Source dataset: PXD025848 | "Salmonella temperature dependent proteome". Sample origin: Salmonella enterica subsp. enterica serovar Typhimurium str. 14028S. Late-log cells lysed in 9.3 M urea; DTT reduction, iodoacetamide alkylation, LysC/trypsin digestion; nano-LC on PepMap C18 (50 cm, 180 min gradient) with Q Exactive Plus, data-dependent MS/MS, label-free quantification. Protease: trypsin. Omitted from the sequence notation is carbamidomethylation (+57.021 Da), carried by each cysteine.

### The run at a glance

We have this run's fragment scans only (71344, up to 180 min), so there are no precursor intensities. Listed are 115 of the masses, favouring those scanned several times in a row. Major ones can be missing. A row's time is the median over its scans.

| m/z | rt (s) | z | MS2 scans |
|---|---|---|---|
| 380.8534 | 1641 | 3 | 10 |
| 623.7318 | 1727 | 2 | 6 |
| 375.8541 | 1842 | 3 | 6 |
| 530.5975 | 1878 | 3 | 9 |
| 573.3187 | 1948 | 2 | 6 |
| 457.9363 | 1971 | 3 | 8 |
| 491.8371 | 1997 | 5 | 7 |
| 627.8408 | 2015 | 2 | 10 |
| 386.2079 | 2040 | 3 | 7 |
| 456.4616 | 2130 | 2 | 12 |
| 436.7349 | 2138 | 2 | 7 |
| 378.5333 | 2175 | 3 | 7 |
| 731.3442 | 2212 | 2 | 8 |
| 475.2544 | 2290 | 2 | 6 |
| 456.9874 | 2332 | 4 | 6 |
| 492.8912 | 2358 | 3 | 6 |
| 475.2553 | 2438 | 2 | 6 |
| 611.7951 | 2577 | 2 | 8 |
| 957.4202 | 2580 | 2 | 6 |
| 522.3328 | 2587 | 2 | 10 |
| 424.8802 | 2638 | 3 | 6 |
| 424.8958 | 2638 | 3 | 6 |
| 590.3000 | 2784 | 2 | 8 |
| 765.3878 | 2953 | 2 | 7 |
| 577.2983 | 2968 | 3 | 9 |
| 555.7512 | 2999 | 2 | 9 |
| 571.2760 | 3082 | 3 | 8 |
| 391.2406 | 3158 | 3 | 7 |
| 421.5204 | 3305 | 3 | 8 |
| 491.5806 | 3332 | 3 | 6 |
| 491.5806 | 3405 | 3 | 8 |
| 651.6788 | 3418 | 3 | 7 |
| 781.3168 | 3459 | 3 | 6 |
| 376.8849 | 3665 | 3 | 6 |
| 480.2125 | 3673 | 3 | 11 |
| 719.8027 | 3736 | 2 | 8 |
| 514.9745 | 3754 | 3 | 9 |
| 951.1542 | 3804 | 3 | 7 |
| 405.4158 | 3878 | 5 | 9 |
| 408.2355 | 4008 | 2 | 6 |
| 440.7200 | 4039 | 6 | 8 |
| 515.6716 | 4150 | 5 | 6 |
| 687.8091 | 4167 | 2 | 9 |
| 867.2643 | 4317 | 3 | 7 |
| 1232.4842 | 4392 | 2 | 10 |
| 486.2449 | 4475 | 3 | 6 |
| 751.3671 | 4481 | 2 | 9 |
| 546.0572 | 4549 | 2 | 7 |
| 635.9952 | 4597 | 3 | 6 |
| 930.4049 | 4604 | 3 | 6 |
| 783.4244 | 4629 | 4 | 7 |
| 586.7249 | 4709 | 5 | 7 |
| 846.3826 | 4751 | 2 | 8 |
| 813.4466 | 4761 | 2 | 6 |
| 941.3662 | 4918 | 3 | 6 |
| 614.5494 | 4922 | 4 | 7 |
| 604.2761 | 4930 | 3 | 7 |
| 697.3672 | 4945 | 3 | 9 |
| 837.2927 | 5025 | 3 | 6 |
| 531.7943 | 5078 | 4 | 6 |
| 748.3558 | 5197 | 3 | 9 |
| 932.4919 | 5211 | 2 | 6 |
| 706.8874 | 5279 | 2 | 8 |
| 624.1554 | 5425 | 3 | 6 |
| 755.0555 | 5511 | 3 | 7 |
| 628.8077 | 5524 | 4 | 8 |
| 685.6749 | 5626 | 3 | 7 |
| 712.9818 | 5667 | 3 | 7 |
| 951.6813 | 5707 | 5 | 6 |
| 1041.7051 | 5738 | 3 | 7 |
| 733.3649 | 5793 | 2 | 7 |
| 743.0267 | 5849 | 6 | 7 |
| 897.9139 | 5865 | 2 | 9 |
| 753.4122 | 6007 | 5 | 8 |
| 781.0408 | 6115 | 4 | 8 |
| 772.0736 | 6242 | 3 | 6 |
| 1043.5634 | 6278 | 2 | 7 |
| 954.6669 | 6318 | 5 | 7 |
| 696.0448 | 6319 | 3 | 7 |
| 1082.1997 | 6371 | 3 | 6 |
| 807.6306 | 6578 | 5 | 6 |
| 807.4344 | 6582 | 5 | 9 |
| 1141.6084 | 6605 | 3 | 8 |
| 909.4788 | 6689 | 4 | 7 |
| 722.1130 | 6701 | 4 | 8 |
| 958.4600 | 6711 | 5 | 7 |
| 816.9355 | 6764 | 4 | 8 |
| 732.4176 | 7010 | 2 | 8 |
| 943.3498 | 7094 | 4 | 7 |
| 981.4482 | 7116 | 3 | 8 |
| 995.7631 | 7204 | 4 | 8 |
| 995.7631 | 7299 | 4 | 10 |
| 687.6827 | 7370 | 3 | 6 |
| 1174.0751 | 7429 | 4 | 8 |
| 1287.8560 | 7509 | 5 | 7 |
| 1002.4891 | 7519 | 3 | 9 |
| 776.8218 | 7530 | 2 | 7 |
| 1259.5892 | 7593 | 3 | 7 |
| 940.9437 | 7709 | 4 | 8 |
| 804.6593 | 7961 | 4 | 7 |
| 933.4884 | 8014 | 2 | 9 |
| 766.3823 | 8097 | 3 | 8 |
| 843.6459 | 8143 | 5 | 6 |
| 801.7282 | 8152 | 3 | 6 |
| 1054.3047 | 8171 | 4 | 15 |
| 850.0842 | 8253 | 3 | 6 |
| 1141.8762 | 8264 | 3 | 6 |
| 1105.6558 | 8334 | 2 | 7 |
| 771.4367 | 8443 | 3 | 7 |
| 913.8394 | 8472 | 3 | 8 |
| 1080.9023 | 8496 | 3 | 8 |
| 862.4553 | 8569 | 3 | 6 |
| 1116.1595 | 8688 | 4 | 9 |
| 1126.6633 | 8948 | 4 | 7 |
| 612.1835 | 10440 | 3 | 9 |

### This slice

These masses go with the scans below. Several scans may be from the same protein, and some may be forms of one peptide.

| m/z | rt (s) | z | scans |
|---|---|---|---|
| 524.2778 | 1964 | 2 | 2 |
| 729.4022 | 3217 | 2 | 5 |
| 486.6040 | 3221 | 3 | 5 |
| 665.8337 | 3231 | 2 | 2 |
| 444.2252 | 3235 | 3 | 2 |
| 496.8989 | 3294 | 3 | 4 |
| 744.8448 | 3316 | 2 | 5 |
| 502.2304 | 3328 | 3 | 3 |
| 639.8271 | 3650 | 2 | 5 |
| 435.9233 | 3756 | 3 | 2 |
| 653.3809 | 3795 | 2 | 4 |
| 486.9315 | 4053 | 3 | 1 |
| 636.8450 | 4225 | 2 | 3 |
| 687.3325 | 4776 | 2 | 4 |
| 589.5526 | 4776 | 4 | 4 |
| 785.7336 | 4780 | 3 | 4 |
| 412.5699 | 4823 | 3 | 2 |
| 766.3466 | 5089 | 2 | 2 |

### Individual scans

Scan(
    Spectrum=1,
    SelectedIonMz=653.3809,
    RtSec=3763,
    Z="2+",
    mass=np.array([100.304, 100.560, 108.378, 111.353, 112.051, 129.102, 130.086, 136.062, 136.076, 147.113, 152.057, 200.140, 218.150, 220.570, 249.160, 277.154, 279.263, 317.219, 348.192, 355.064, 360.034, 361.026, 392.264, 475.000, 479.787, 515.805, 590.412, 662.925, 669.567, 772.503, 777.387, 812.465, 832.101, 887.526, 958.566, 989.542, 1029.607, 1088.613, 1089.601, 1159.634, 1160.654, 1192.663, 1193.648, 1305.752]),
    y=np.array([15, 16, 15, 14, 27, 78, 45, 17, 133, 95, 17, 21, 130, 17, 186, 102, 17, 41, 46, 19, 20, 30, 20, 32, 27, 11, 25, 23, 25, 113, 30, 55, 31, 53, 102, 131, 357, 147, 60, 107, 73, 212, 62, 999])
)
Suggested sequence: LYAADSRLVVAK
ID confidence: near certain, 99%
Source protein: Histidine-binding periplasmic protein (hisJ, P02910)
Interpreted peaks: 129.102 is y1-H2O, 130.086 is y1-NH3, 136.076 is immonium Y, 147.113 is y1, 200.140 is y2-H2O, 218.150 is y2, 249.160 is a2, 277.154 is b2, 317.219 is y3, 348.192 is b3, 479.787 is y9++, 772.503 is y7, 777.387 is b7, 887.526 is y8, 958.566 is y9, 989.542 is b9, 1029.607 is y10, 1088.613 is b10, 1159.634 is b11, 1192.663 is y11, 1305.752 is precursor

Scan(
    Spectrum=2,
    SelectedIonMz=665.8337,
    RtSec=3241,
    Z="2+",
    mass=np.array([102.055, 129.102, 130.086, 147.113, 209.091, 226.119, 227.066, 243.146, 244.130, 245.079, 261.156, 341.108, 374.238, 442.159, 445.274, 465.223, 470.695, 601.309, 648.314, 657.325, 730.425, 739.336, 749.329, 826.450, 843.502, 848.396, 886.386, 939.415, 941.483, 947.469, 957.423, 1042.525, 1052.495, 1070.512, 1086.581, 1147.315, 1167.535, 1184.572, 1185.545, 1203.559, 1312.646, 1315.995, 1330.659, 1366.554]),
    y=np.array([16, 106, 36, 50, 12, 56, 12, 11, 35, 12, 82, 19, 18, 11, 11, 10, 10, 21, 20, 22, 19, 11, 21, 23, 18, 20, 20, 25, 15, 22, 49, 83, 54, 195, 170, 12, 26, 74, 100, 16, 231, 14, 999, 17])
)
Suggested sequence: EDNELREALNK
ID confidence: near certain, 99%
Source protein: Histidine-binding periplasmic protein (hisJ, P02910)
Interpreted peaks: 102.055 is a1, 129.102 is y1-H2O, 130.086 is y1-NH3, 147.113 is y1, 227.066 is b2-H2O, 243.146 is y2-H2O, 244.130 is y2-NH3, 245.079 is b2, 261.156 is y2, 341.108 is b3-H2O, 374.238 is y3, 445.274 is y4, 470.695 is b8-NH3++, 601.309 is y10++, 657.325 is precursor-NH3++, 730.425 is y6, 739.336 is b6-H2O, 843.502 is y7, 886.386 is b7, 939.415 is b8-H2O, 957.423 is b8, 1052.495 is b9-H2O, 1070.512 is b9, 1086.581 is y9, 1167.535 is b10-NH3, 1184.572 is b10, 1330.659 is precursor

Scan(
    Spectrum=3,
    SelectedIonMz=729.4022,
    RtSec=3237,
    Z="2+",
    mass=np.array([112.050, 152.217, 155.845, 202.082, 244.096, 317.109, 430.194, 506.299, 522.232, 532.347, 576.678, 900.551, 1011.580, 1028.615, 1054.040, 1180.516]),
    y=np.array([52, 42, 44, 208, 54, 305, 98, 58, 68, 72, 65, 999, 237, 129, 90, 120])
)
Suggested sequence: NSDIQPTVASLKGK
ID confidence: very likely, 90%
Source protein: Histidine-binding periplasmic protein (hisJ, P02910)
Interpreted peaks: 202.082 is b2, 317.109 is b3, 430.194 is b4, 506.299 is y10-NH3++, 532.347 is y5, 900.551 is y9, 1011.580 is y10-NH3, 1028.615 is y10

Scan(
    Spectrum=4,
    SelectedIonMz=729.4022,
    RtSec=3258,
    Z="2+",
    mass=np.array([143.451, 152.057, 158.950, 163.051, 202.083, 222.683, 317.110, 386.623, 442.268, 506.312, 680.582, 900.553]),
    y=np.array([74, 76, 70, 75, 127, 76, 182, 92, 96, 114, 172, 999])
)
The same precursor as scan 3 and at about the same time. The peaks in common include that scan's b2, b3 and y9.
Suggested sequence: NSDIQPTVASLKGK
ID confidence: toss-up, 60%
Source protein: Histidine-binding periplasmic protein (hisJ, P02910), if the peptide is right
Interpreted peaks: 202.083 is b2, 317.110 is b3, 442.268 is y9-NH3++, 900.553 is y9

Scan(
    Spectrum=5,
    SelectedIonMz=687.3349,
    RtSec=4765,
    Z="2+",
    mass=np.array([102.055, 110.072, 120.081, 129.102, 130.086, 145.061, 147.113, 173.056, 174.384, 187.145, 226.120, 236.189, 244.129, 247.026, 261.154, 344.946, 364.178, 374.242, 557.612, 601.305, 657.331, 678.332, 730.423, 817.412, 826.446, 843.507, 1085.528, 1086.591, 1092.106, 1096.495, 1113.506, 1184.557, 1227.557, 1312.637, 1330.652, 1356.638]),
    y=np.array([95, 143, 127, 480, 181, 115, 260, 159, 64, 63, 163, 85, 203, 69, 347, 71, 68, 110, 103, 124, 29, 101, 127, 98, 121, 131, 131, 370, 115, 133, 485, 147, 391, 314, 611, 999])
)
Relative to scan 2, the neutral mass is about 43.00 Da heavier. Recurring here: scan 2's y1, y2, y3, y6, y7, y9 and y10++. Shifted by that mass: scan 2's b9 to 1113.506, b10 to 1227.557.
Suggested sequence: (carb)-EDNELREALNK
ID confidence: very likely, 90%
Source protein: Histidine-binding periplasmic protein (hisJ, P02910)
Interpreted peaks: 102.055 is immonium E, 129.102 is y1-H2O, 130.086 is y1-NH3, 145.061 is a1, 147.113 is y1, 173.056 is b1, 244.129 is y2-NH3, 261.154 is y2, 374.242 is y3, 601.305 is y10++, 678.332 is precursor-H2O++, 730.423 is y6, 843.507 is y7, 1085.528 is a9, 1086.591 is y9, 1096.495 is b9-NH3, 1113.506 is b9, 1227.557 is b10

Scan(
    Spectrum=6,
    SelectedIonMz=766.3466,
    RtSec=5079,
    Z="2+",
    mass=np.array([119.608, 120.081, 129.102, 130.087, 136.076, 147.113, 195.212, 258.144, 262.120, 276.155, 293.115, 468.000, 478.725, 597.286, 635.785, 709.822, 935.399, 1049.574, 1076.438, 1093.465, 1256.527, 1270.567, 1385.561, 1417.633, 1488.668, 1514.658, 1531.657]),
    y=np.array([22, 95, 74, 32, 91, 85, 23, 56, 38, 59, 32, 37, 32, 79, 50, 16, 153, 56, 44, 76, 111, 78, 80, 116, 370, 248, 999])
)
Suggested sequence: (carb)-AFAEMRADGTYEK
ID confidence: very likely, 85%
Source protein: Histidine-binding periplasmic protein (hisJ, P02910)
Interpreted peaks: 120.081 is immonium F, 129.102 is y1-H2O, 130.087 is y1-NH3, 136.076 is immonium Y, 147.113 is y1, 258.144 is y2-H2O, 262.120 is b2, 276.155 is y2, 597.286 is y5, 635.785 is y11++, 935.399 is b8, 1076.438 is b10-NH3, 1093.465 is b10, 1256.527 is b11, 1270.567 is y11, 1385.561 is b12, 1417.633 is y12

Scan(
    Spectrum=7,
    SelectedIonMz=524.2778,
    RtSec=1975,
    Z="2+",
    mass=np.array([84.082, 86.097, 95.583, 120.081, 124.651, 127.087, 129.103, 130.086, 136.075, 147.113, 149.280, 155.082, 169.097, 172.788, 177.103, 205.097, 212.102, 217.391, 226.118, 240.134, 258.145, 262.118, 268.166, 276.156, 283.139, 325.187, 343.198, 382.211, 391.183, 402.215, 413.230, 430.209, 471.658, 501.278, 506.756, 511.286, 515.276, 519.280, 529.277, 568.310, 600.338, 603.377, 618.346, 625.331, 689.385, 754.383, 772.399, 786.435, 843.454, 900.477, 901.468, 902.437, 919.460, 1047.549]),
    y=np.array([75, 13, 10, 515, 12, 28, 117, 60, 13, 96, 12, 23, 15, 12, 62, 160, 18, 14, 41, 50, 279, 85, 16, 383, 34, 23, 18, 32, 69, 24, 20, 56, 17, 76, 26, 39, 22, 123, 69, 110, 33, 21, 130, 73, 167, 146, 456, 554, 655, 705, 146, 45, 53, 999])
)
Suggested sequence: FGGPAVKDEK
ID confidence: near certain, 99%
Source protein: Histidine-binding periplasmic protein (hisJ, P02910)
Interpreted peaks: 84.082 is immonium K-NH3, 120.081 is immonium F, 127.087 is int(GP-CO), 129.103 is y1-H2O, 130.086 is y1-NH3, 147.113 is y1, 155.082 is int(GP), 169.097 is int(PA), 177.103 is a2, 205.097 is b2, 212.102 is int(GGP), 226.118 is int(GPA), 258.145 is y2-H2O, 262.118 is b3, 268.166 is int(PAV), 276.156 is y2, 283.139 is int(GGPA), 325.187 is int(GPAV), 343.198 is int(VKD), 391.183 is y3, 402.215 is a5, 413.230 is y8-H2O++, 430.209 is b5, 511.286 is int(PAVKD), 515.276 is precursor-H2O++, 519.280 is y4, 529.277 is b6, 600.338 is y5-H2O, 618.346 is y5, 689.385 is y6, 754.383 is b8-H2O, 772.399 is b8, 786.435 is y7, 843.454 is y8, 900.477 is y9, 1047.549 is precursor

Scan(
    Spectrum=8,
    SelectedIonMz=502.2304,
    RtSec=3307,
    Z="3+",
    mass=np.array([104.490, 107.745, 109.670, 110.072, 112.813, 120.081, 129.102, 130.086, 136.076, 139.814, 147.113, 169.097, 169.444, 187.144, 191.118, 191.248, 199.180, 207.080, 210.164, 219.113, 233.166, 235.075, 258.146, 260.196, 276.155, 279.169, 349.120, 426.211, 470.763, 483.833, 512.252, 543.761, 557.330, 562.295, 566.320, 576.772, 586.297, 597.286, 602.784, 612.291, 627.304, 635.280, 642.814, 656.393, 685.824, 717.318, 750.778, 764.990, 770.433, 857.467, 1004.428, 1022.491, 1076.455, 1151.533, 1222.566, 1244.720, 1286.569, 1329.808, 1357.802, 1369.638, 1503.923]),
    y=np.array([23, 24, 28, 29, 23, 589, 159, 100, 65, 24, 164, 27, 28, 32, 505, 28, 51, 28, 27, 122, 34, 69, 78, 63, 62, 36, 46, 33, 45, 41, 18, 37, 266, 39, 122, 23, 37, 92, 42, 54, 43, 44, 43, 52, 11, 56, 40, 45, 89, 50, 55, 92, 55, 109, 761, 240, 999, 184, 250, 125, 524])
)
Compared with scan 6, the neutral mass is about 27.01 Da lighter. The peaks in common include that scan's y1, y2 and y5.
Suggested sequence: AFAEM(ox)RADGTYEK
ID confidence: very likely, 90%
Source protein: Histidine-binding periplasmic protein (hisJ, P02910)
Interpreted peaks: 120.081 is immonium F, 129.102 is y1-H2O, 130.086 is y1-NH3, 136.076 is immonium Y, 147.113 is y1, 191.118 is a2, 219.113 is b2, 258.146 is y2-H2O, 276.155 is y2, 597.286 is y5, 635.280 is y11-NH3++, 717.318 is y12++, 1022.491 is y9-CH4SO, 1151.533 is y10-CH4SO, 1222.566 is y11-CH4SO, 1286.569 is y11, 1369.638 is y12-CH4SO

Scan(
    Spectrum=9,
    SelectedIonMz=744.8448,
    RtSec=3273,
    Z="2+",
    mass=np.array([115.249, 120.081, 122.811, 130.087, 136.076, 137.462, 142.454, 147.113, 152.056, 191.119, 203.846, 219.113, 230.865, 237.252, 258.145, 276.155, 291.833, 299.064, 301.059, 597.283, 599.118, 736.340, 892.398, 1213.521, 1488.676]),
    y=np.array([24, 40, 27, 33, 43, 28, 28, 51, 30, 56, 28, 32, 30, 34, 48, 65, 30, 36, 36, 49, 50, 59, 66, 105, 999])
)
Compared with scan 8, this peptide measures about 15.99 Da lighter. The peaks in common include scan 8's b2, y1, y2 and y5.
Suggested sequence: AFAEMRADGTYEK
ID confidence: very likely, 90%
Source protein: Histidine-binding periplasmic protein (hisJ, P02910)
Interpreted peaks: 120.081 is immonium F, 130.087 is y1-NH3, 136.076 is immonium Y, 147.113 is y1, 191.119 is a2, 219.113 is b2, 258.145 is y2-H2O, 276.155 is y2, 597.283 is y5, 736.340 is precursor-NH3++, 892.398 is b8, 1213.521 is b11, 1488.676 is precursor

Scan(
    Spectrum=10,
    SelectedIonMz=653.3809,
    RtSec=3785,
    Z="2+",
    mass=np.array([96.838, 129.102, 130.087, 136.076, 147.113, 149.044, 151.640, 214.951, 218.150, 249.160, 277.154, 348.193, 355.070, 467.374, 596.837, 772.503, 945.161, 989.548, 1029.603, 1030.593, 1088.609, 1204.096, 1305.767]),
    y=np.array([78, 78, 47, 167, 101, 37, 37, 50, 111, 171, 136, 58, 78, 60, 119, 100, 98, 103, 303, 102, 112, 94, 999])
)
Same precursor as scan 1 and at about the same time. The peaks in common include scan 1's b2, b3, b9, b10, y1, y2, y7 and y10.
Suggested sequence: LYAADSRLVVAK
ID confidence: near certain, 99%
Source protein: Histidine-binding periplasmic protein (hisJ, P02910)
Interpreted peaks: 129.102 is y1-H2O, 130.087 is y1-NH3, 136.076 is immonium Y, 147.113 is y1, 218.150 is y2, 249.160 is a2, 277.154 is b2, 348.193 is b3, 596.837 is y11++, 772.503 is y7, 989.548 is b9, 1029.603 is y10, 1088.609 is b10

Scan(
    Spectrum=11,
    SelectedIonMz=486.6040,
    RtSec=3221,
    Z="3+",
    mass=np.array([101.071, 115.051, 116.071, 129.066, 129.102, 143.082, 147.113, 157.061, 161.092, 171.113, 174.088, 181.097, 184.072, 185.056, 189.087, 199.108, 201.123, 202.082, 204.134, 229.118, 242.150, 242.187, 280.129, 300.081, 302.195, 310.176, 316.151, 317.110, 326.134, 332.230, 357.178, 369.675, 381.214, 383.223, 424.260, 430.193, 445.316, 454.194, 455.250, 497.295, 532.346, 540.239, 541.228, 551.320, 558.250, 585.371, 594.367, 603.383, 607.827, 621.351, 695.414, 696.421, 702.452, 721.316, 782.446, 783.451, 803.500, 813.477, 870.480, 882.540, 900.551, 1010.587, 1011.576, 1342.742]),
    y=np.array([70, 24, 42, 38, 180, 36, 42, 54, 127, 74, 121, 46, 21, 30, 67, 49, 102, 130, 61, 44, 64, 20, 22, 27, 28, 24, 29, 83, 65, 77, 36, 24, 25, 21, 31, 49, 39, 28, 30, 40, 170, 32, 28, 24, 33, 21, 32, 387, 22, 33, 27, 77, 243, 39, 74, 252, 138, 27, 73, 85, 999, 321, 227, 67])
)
Same neutral mass as scan 3, in a different charge state and at about the same time. Shared peaks include that scan's b2, b3, b4, y5 and y9.
Suggested sequence: NSDIQPTVASLKGK
ID confidence: near certain, 99%
Source protein: Histidine-binding periplasmic protein (hisJ, P02910)
Interpreted peaks: 101.071 is immonium Q, 129.102 is y1-H2O, 147.113 is y1, 171.113 is int(VA), 174.088 is a2, 181.097 is int(PT-H2O), 184.072 is b2-H2O, 185.056 is b2-NH3, 199.108 is int(PT), 201.123 is int(TV), 202.082 is b2, 204.134 is y2, 229.118 is int(DI), 242.150 is int(IQ), 242.187 is int(LK), 300.081 is b3-NH3, 302.195 is y6++, 316.151 is int(SDI), 317.110 is b3, 332.230 is y3, 357.178 is int(DIQ), 430.193 is b4, 445.316 is y4, 532.346 is y5, 540.239 is b5-H2O, 541.228 is b5-NH3, 558.250 is b5, 585.371 is y6-H2O, 603.383 is y6, 702.452 is y7, 803.500 is y8, 882.540 is y9-H2O, 900.551 is y9, 1011.576 is y10-NH3

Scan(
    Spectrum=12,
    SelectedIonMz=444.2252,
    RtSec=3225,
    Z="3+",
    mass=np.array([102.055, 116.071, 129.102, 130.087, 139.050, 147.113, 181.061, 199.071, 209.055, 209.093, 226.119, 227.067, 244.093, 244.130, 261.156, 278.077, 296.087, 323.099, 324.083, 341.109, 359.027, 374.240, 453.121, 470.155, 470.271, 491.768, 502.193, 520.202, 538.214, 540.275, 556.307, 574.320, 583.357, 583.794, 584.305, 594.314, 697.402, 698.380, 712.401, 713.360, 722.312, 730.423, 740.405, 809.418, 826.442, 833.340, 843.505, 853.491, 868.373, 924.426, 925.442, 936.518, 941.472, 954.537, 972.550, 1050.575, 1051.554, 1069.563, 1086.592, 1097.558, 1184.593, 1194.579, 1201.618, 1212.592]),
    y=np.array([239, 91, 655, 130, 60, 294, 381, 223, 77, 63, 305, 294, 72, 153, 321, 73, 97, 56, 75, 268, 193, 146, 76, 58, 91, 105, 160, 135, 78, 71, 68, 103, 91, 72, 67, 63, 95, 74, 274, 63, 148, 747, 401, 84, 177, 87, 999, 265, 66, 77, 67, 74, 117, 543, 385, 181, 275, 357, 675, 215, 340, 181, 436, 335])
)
The same neutral mass as scan 2, in a different charge state and at about the same time. Shared peaks include that scan's y1, y2, y3, y6, y7 and y9.
Suggested sequence: EDNELREALNK
ID confidence: near certain, 99%
Source protein: Histidine-binding periplasmic protein (hisJ, P02910)
Interpreted peaks: 102.055 is a1, 129.102 is y1-H2O, 130.087 is y1-NH3, 147.113 is y1, 227.067 is b2-H2O, 244.093 is int(NE), 244.130 is y2-NH3, 261.156 is y2, 341.109 is b3-H2O, 374.240 is y3, 470.155 is b4-H2O, 470.271 is int(LREA), 556.307 is y5-H2O, 574.320 is y5, 730.423 is y6, 843.505 is y7, 868.373 is b7-H2O, 954.537 is y8-H2O, 972.550 is y8, 1069.563 is y9-NH3, 1086.592 is y9, 1184.593 is y10-NH3, 1201.618 is y10

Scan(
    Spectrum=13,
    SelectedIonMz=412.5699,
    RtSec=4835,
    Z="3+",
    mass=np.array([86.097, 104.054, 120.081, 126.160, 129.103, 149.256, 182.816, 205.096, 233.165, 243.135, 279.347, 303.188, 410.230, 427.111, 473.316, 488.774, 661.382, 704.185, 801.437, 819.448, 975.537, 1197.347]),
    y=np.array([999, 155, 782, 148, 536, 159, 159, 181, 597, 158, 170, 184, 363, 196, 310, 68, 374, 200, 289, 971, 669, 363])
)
Suggested sequence: LFGVGTGMGLRK
ID confidence: very likely, 90%
Source protein: Histidine-binding periplasmic protein (hisJ, P02910)
Interpreted peaks: 86.097 is immonium L/I, 104.054 is immonium M, 120.081 is immonium F, 129.103 is y1-H2O, 205.096 is int(FG), 233.165 is a2, 410.230 is y8++, 473.316 is y4, 661.382 is y6, 801.437 is y8-H2O, 819.448 is y8, 975.537 is y10

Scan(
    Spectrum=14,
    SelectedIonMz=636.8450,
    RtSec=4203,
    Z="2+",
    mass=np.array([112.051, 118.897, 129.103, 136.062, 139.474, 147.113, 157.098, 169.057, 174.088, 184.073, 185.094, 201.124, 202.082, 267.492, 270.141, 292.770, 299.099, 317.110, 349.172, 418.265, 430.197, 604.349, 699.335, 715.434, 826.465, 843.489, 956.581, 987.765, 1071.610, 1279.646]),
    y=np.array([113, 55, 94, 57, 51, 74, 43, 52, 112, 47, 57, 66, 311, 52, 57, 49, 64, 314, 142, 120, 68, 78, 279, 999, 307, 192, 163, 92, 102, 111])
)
Against scan 3, the neutral mass is about 185.11 Da lighter. The peaks in common include scan 3's b2, b3 and b4. Shifted by that mass: that scan's y9 to 715.434 (y7 here), y10 to 843.489 (y8 here).
Suggested sequence: NSDIQPTVASLK
ID confidence: near certain, 99%
Source protein: Histidine-binding periplasmic protein (hisJ, P02910)
Interpreted peaks: 129.103 is y1-H2O, 147.113 is y1, 174.088 is a2, 184.073 is b2-H2O, 201.124 is int(TV), 202.082 is b2, 299.099 is b3-H2O, 317.110 is b3, 418.265 is y4, 430.197 is b4, 715.434 is y7, 826.465 is y8-NH3, 843.489 is y8, 956.581 is y9, 1071.610 is y10

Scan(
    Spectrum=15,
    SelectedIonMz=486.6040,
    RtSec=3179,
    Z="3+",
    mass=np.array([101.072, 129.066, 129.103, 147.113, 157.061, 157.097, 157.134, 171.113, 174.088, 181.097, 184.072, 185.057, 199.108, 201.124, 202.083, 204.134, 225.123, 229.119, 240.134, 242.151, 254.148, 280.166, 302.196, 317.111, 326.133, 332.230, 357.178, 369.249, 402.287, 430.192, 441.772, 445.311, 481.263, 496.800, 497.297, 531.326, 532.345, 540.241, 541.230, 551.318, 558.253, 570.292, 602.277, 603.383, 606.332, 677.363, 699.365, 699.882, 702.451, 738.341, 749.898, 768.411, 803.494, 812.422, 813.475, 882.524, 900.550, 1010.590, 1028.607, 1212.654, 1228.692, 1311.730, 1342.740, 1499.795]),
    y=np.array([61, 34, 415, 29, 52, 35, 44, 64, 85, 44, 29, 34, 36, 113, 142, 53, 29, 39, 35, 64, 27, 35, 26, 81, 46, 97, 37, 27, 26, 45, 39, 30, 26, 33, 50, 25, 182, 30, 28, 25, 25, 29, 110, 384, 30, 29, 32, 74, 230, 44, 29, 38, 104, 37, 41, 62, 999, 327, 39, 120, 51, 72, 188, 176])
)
The same precursor as scan 11. Recurring here: that scan's y3, y4, y5, y6, y6++, y7, y8 and y9.
Suggested sequence: NSDIQPTVASLKGK
ID confidence: near certain, 99%
Source protein: Histidine-binding periplasmic protein (hisJ, P02910)
Interpreted peaks: 101.072 is immonium Q, 129.103 is y1-H2O, 147.113 is y1, 171.113 is int(VA), 174.088 is a2, 181.097 is int(PT-H2O), 184.072 is b2-H2O, 185.057 is b2-NH3, 199.108 is int(PT), 201.124 is int(TV), 202.083 is b2, 204.134 is y2, 229.119 is int(DI), 242.151 is int(IQ), 302.196 is y6++, 317.111 is b3, 332.230 is y3, 357.178 is int(DIQ), 430.192 is b4, 441.772 is y9-H2O++, 445.311 is y4, 532.345 is y5, 540.241 is b5-H2O, 541.230 is b5-NH3, 558.253 is b5, 603.383 is y6, 702.451 is y7, 738.341 is b7-H2O, 803.494 is y8, 900.550 is y9, 1010.590 is y10-H2O, 1028.607 is y10

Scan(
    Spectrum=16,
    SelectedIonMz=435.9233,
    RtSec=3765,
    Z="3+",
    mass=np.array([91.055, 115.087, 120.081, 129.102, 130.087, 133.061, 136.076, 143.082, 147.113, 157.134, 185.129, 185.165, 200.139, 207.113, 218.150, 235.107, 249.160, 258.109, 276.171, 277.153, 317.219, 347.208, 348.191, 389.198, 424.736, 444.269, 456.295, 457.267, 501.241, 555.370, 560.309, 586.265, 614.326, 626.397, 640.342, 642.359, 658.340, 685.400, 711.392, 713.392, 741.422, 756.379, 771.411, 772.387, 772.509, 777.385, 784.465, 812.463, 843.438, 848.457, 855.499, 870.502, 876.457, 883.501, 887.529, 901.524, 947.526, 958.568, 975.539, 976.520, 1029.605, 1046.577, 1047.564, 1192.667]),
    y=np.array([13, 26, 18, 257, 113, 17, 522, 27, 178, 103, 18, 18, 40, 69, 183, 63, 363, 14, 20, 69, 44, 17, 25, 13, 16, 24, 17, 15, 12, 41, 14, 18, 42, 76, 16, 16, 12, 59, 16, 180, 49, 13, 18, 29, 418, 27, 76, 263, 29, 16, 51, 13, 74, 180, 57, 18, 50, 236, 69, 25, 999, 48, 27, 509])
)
Same neutral mass as scan 1, at another charge and at about the same time. Shared peaks include that scan's y1, y2, y3, y7, y8, y9, y10 and y11.
Suggested sequence: LYAADSRLVVAK
ID confidence: near certain, 99%
Source protein: Histidine-binding periplasmic protein (hisJ, P02910)
Interpreted peaks: 115.087 is int(AA-CO), 129.102 is y1-H2O, 130.087 is y1-NH3, 136.076 is immonium Y, 143.082 is int(AA), 147.113 is y1, 200.139 is y2-H2O, 207.113 is int(YA-CO), 218.150 is y2, 235.107 is int(YA), 249.160 is a2, 258.109 is int(AAD), 277.153 is b2, 317.219 is y3, 348.191 is b3, 389.198 is b7++, 444.269 is y8++, 456.295 is int(SRLV), 772.509 is y7, 777.385 is b7, 870.502 is y8-NH3, 887.529 is y8, 958.568 is y9, 1029.605 is y10, 1192.667 is y11

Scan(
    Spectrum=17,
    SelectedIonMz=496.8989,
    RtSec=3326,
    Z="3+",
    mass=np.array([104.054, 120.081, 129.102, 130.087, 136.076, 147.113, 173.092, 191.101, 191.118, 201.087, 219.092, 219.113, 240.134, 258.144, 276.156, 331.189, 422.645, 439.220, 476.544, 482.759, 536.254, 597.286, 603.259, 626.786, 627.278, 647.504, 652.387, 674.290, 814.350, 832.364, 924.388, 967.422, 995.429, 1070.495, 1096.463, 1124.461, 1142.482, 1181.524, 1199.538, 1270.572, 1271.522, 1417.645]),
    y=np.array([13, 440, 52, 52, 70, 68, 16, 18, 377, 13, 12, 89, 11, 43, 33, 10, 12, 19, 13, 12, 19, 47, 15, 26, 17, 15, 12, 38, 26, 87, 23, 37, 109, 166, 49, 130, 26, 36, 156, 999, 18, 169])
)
Same neutral mass as scan 9, at another charge. Recurring here: that scan's b2, y1, y2 and y5.
Suggested sequence: AFAEMRADGTYEK
ID confidence: near certain, 99%
Source protein: Histidine-binding periplasmic protein (hisJ, P02910)
Interpreted peaks: 104.054 is immonium M, 120.081 is immonium F, 129.102 is y1-H2O, 130.087 is y1-NH3, 136.076 is immonium Y, 147.113 is y1, 173.092 is int(AE-CO), 191.118 is a2, 201.087 is int(AE), 219.113 is b2, 258.144 is y2-H2O, 276.156 is y2, 439.220 is y3, 597.286 is y5, 626.786 is y11-H2O++, 627.278 is y11-NH3++, 1070.495 is y9, 1181.524 is y10-H2O, 1199.538 is y10, 1270.572 is y11, 1417.645 is y12

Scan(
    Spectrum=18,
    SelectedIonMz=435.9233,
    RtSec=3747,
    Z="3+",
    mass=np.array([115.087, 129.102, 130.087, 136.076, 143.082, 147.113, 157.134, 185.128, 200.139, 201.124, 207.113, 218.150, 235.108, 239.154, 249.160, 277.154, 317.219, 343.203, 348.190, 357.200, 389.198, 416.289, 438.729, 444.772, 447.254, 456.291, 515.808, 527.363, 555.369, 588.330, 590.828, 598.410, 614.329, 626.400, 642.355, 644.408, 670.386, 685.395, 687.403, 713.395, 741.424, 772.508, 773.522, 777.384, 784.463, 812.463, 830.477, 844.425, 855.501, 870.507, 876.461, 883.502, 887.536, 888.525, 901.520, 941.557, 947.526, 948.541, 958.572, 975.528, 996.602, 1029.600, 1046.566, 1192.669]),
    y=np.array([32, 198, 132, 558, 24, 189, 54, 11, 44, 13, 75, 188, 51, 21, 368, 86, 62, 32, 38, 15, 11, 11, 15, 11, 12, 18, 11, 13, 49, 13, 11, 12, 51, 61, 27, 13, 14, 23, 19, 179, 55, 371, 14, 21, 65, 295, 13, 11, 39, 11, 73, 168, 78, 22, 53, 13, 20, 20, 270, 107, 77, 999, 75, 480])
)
Same precursor as scan 16 and at about the same time. The peaks in common include that scan's y1, y2, y3, y7, y8, y9, y10 and y11.
Suggested sequence: LYAADSRLVVAK
ID confidence: near certain, 99%
Source protein: Histidine-binding periplasmic protein (hisJ, P02910)
Interpreted peaks: 115.087 is int(AA-CO), 129.102 is y1-H2O, 130.087 is y1-NH3, 136.076 is immonium Y, 143.082 is int(AA), 147.113 is y1, 200.139 is y2-H2O, 201.124 is y2-NH3, 207.113 is int(YA-CO), 218.150 is y2, 235.108 is int(YA), 249.160 is a2, 277.154 is b2, 317.219 is y3, 348.190 is b3, 389.198 is b7++, 416.289 is y4, 456.291 is int(SRLV), 588.330 is y11-NH3++, 772.508 is y7, 777.384 is b7, 870.507 is y8-NH3, 887.536 is y8, 941.557 is y9-NH3, 958.572 is y9, 1029.600 is y10, 1192.669 is y11

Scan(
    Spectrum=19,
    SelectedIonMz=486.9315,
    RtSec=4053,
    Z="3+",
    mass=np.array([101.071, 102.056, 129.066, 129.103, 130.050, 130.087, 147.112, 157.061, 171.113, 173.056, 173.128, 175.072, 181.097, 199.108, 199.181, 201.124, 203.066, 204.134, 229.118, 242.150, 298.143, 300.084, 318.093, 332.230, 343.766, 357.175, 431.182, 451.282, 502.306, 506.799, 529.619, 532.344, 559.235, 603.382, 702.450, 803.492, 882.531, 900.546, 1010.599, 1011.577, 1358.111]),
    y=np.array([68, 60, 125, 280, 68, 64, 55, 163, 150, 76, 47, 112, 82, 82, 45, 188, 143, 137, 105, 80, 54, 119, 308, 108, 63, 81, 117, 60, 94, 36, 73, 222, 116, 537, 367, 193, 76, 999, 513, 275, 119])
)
Relative to scan 11, this peptide measures about 0.98 Da heavier. Shared peaks include scan 11's y1, y2, y3, y5, y6, y7, y8 and y9. Shifted by that mass: that scan's b2 to 203.066, b3 to 318.093, b4 to 431.182, b5 to 559.235.
Suggested sequence: N(deam)SDIQPTVASLKGK
ID confidence: near certain, 98%
Source protein: Histidine-binding periplasmic protein (hisJ, P02910)
Interpreted peaks: 101.071 is immonium Q, 129.103 is y1-H2O, 130.087 is y1-NH3, 147.112 is y1, 171.113 is int(VA), 173.128 is int(TV-CO), 175.072 is a2, 181.097 is int(PT-H2O), 199.108 is int(PT), 201.124 is int(TV), 203.066 is b2, 204.134 is y2, 229.118 is int(DI), 242.150 is int(IQ), 300.084 is b3-H2O, 318.093 is b3, 332.230 is y3, 357.175 is int(DIQ), 431.182 is b4, 532.344 is y5, 559.235 is b5, 603.382 is y6, 702.450 is y7, 803.492 is y8, 900.546 is y9, 1010.599 is y10-H2O, 1011.577 is y10-NH3

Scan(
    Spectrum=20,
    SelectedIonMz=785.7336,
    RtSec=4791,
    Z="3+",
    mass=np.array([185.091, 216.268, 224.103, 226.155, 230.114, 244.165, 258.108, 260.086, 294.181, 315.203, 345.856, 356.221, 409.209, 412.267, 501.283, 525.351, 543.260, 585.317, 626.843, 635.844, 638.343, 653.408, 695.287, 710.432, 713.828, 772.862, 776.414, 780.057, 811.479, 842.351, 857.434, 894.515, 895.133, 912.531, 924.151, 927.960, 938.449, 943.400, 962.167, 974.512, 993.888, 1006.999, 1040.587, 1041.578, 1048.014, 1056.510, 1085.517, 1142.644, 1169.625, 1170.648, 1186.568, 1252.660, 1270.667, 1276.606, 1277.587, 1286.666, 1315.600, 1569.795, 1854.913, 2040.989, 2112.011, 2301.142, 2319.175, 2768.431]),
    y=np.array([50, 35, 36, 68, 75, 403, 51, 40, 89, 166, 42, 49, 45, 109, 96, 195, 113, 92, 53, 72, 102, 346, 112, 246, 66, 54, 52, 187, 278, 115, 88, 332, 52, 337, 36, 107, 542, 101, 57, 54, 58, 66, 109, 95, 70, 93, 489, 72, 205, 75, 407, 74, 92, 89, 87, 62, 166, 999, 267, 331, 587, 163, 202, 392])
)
Suggested sequence: RVGVLQGTTQETFGNEHWAPK
ID confidence: near certain, 99%
Source protein: Histidine-binding periplasmic protein (hisJ, P02910)
Interpreted peaks: 226.155 is y2-H2O, 230.114 is int(TQ), 244.165 is y2, 258.108 is int(QE), 315.203 is y3, 412.267 is b4, 501.283 is y4, 525.351 is b5, 543.260 is y9++, 585.317 is b11++, 626.843 is b12-H2O++, 635.844 is b12++, 638.343 is y5, 653.408 is b6, 710.432 is b7, 713.828 is y12-NH3++, 772.862 is y13++, 780.057 is precursor-NH3+++, 811.479 is b8, 894.515 is b9-H2O, 912.531 is b9, 927.960 is b17++, 938.449 is y8, 1040.587 is b10, 1048.014 is b19-NH3++, 1056.510 is b19++, 1085.517 is y9, 1169.625 is b11, 1186.568 is y10, 1252.660 is b12-H2O, 1270.667 is b12, 1315.600 is y11, 1854.913 is b17, 2040.989 is b18, 2112.011 is b19

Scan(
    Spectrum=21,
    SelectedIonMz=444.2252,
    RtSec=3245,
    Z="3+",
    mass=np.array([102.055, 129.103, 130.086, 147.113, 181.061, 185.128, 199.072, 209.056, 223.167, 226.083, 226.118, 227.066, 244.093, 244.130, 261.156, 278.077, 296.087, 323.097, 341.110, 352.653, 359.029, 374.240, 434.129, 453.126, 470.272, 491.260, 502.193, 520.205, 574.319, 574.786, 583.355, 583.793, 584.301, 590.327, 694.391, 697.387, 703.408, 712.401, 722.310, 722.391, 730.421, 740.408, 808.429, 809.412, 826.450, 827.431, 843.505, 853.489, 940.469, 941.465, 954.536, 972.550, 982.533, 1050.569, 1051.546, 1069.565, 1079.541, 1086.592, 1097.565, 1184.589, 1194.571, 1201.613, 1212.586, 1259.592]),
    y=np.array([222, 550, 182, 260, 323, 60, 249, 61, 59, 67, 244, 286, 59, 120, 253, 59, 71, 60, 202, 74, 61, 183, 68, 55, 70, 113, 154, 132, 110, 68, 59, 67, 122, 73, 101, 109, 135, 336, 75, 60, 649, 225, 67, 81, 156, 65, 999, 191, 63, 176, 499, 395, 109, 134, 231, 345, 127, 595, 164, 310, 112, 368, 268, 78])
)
The same precursor as scan 12 and at about the same time. Recurring here: scan 12's y2, y3, y5, y6, y7, y8, y9 and y10.
Suggested sequence: EDNELREALNK
ID confidence: near certain, 99%
Source protein: Histidine-binding periplasmic protein (hisJ, P02910)
Interpreted peaks: 102.055 is a1, 129.103 is y1-H2O, 130.086 is y1-NH3, 147.113 is y1, 185.128 is int(AL), 226.083 is int(NE-H2O), 227.066 is b2-H2O, 244.093 is int(NE), 244.130 is y2-NH3, 261.156 is y2, 341.110 is b3-H2O, 374.240 is y3, 470.272 is int(LREA), 574.319 is y5, 730.421 is y6, 843.505 is y7, 954.536 is y8-H2O, 972.550 is y8, 1069.565 is y9-NH3, 1086.592 is y9, 1184.589 is y10-NH3, 1201.613 is y10

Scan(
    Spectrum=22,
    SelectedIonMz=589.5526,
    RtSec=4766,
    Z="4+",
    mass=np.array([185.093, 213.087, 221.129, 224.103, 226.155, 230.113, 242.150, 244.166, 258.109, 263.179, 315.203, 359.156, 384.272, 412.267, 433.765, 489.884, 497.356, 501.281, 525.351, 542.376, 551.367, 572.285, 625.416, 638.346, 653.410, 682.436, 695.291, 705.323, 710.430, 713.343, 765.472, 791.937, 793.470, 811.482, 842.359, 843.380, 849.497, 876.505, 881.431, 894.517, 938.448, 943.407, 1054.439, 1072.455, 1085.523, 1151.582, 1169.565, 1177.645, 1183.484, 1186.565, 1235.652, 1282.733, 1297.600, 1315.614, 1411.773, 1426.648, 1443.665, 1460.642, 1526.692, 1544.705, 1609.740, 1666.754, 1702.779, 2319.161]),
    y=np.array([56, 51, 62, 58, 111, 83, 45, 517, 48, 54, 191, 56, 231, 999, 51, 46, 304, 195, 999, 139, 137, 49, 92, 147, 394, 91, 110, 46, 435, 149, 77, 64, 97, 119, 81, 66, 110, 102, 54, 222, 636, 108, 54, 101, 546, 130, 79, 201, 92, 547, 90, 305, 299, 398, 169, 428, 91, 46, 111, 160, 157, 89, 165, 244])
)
Same neutral mass as scan 20, at another charge and at about the same time. The peaks in common include that scan's y2, y3, y4, y5, y8, y9, y10 and y11.
Suggested sequence: RVGVLQGTTQETFGNEHWAPK
ID confidence: near certain, 99%
Source protein: Histidine-binding periplasmic protein (hisJ, P02910)
Interpreted peaks: 226.155 is y2-H2O, 230.113 is int(TQ), 242.150 is int(LQ), 244.166 is y2, 258.109 is int(QE), 263.179 is b5++, 315.203 is y3, 359.156 is int(TQE), 384.272 is a4, 412.267 is b4, 497.356 is a5, 501.281 is y4, 525.351 is b5, 625.416 is a6, 638.346 is y5, 653.410 is b6, 682.436 is a7, 710.430 is b7, 793.470 is b8-H2O, 811.482 is b8, 843.380 is y15-NH3++, 881.431 is y7, 894.517 is b9-H2O, 938.448 is y8, 1085.523 is y9, 1186.565 is y10, 1297.600 is y11-H2O, 1315.614 is y11, 1426.648 is y12-NH3, 1443.665 is y12, 1526.692 is y13-H2O, 1544.705 is y13, 1702.779 is y15

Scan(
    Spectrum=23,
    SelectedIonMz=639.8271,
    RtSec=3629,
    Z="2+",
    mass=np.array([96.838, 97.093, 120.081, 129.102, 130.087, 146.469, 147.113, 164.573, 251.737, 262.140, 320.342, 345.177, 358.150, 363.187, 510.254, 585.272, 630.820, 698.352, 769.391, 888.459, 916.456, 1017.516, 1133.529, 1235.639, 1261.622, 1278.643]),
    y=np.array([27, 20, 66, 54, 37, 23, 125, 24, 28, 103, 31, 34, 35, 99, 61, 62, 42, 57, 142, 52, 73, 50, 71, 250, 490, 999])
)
Suggested sequence: (carb)-RQQEIAFTDK
ID confidence: likely, 75%
Source protein: Histidine-binding periplasmic protein (hisJ, P02910), if the peptide is right
Interpreted peaks: 120.081 is immonium F, 129.102 is y1-H2O, 130.087 is y1-NH3, 147.113 is y1, 262.140 is y2, 345.177 is y3-H2O, 363.187 is y3, 510.254 is y4, 585.272 is b4, 630.820 is precursor-H2O++, 698.352 is b5, 769.391 is b6, 916.456 is b7, 1017.516 is b8, 1278.643 is precursor

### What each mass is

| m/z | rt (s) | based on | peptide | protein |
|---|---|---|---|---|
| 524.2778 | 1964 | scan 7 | FGGPAVKDEK | hisJ |
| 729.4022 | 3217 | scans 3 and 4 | NSDIQPTVASLKGK | hisJ |
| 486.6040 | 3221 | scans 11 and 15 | NSDIQPTVASLKGK | hisJ |
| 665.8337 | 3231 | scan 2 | EDNELREALNK | hisJ |
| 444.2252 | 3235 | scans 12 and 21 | EDNELREALNK | hisJ |
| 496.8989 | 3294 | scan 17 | AFAEMRADGTYEK | hisJ |
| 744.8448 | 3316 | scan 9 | AFAEMRADGTYEK | hisJ |
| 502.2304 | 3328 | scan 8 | AFAEM(ox)RADGTYEK | hisJ |
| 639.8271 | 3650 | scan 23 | (carb)-RQQEIAFTDK (uncertain) | hisJ, if the peptide is right |
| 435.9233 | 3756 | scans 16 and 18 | LYAADSRLVVAK | hisJ |
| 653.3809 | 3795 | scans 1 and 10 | LYAADSRLVVAK | hisJ |
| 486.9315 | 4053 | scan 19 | N(deam)SDIQPTVASLKGK | hisJ |
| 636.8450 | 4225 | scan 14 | NSDIQPTVASLK | hisJ |
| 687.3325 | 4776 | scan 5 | (carb)-EDNELREALNK | hisJ |
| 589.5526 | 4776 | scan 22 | RVGVLQGTTQETFGNEHWAPK | hisJ |
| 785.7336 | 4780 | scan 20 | RVGVLQGTTQETFGNEHWAPK | hisJ |
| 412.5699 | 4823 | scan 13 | LFGVGTGMGLRK | hisJ |
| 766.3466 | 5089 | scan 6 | (carb)-AFAEMRADGTYEK | hisJ |

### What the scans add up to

- Scans 1, 2, 3, 5, 6, 7, 8, 9, 10, 11, 12, 13, 14, 15, 16, 17, 18, 19, 20, 21 and 22: 8 peptides of Histidine-binding periplasmic protein (hisJ, P02910). These scans cover residues 109-155 and 202-247 of its 260 residues. Scans 4 and 23 may belong here too.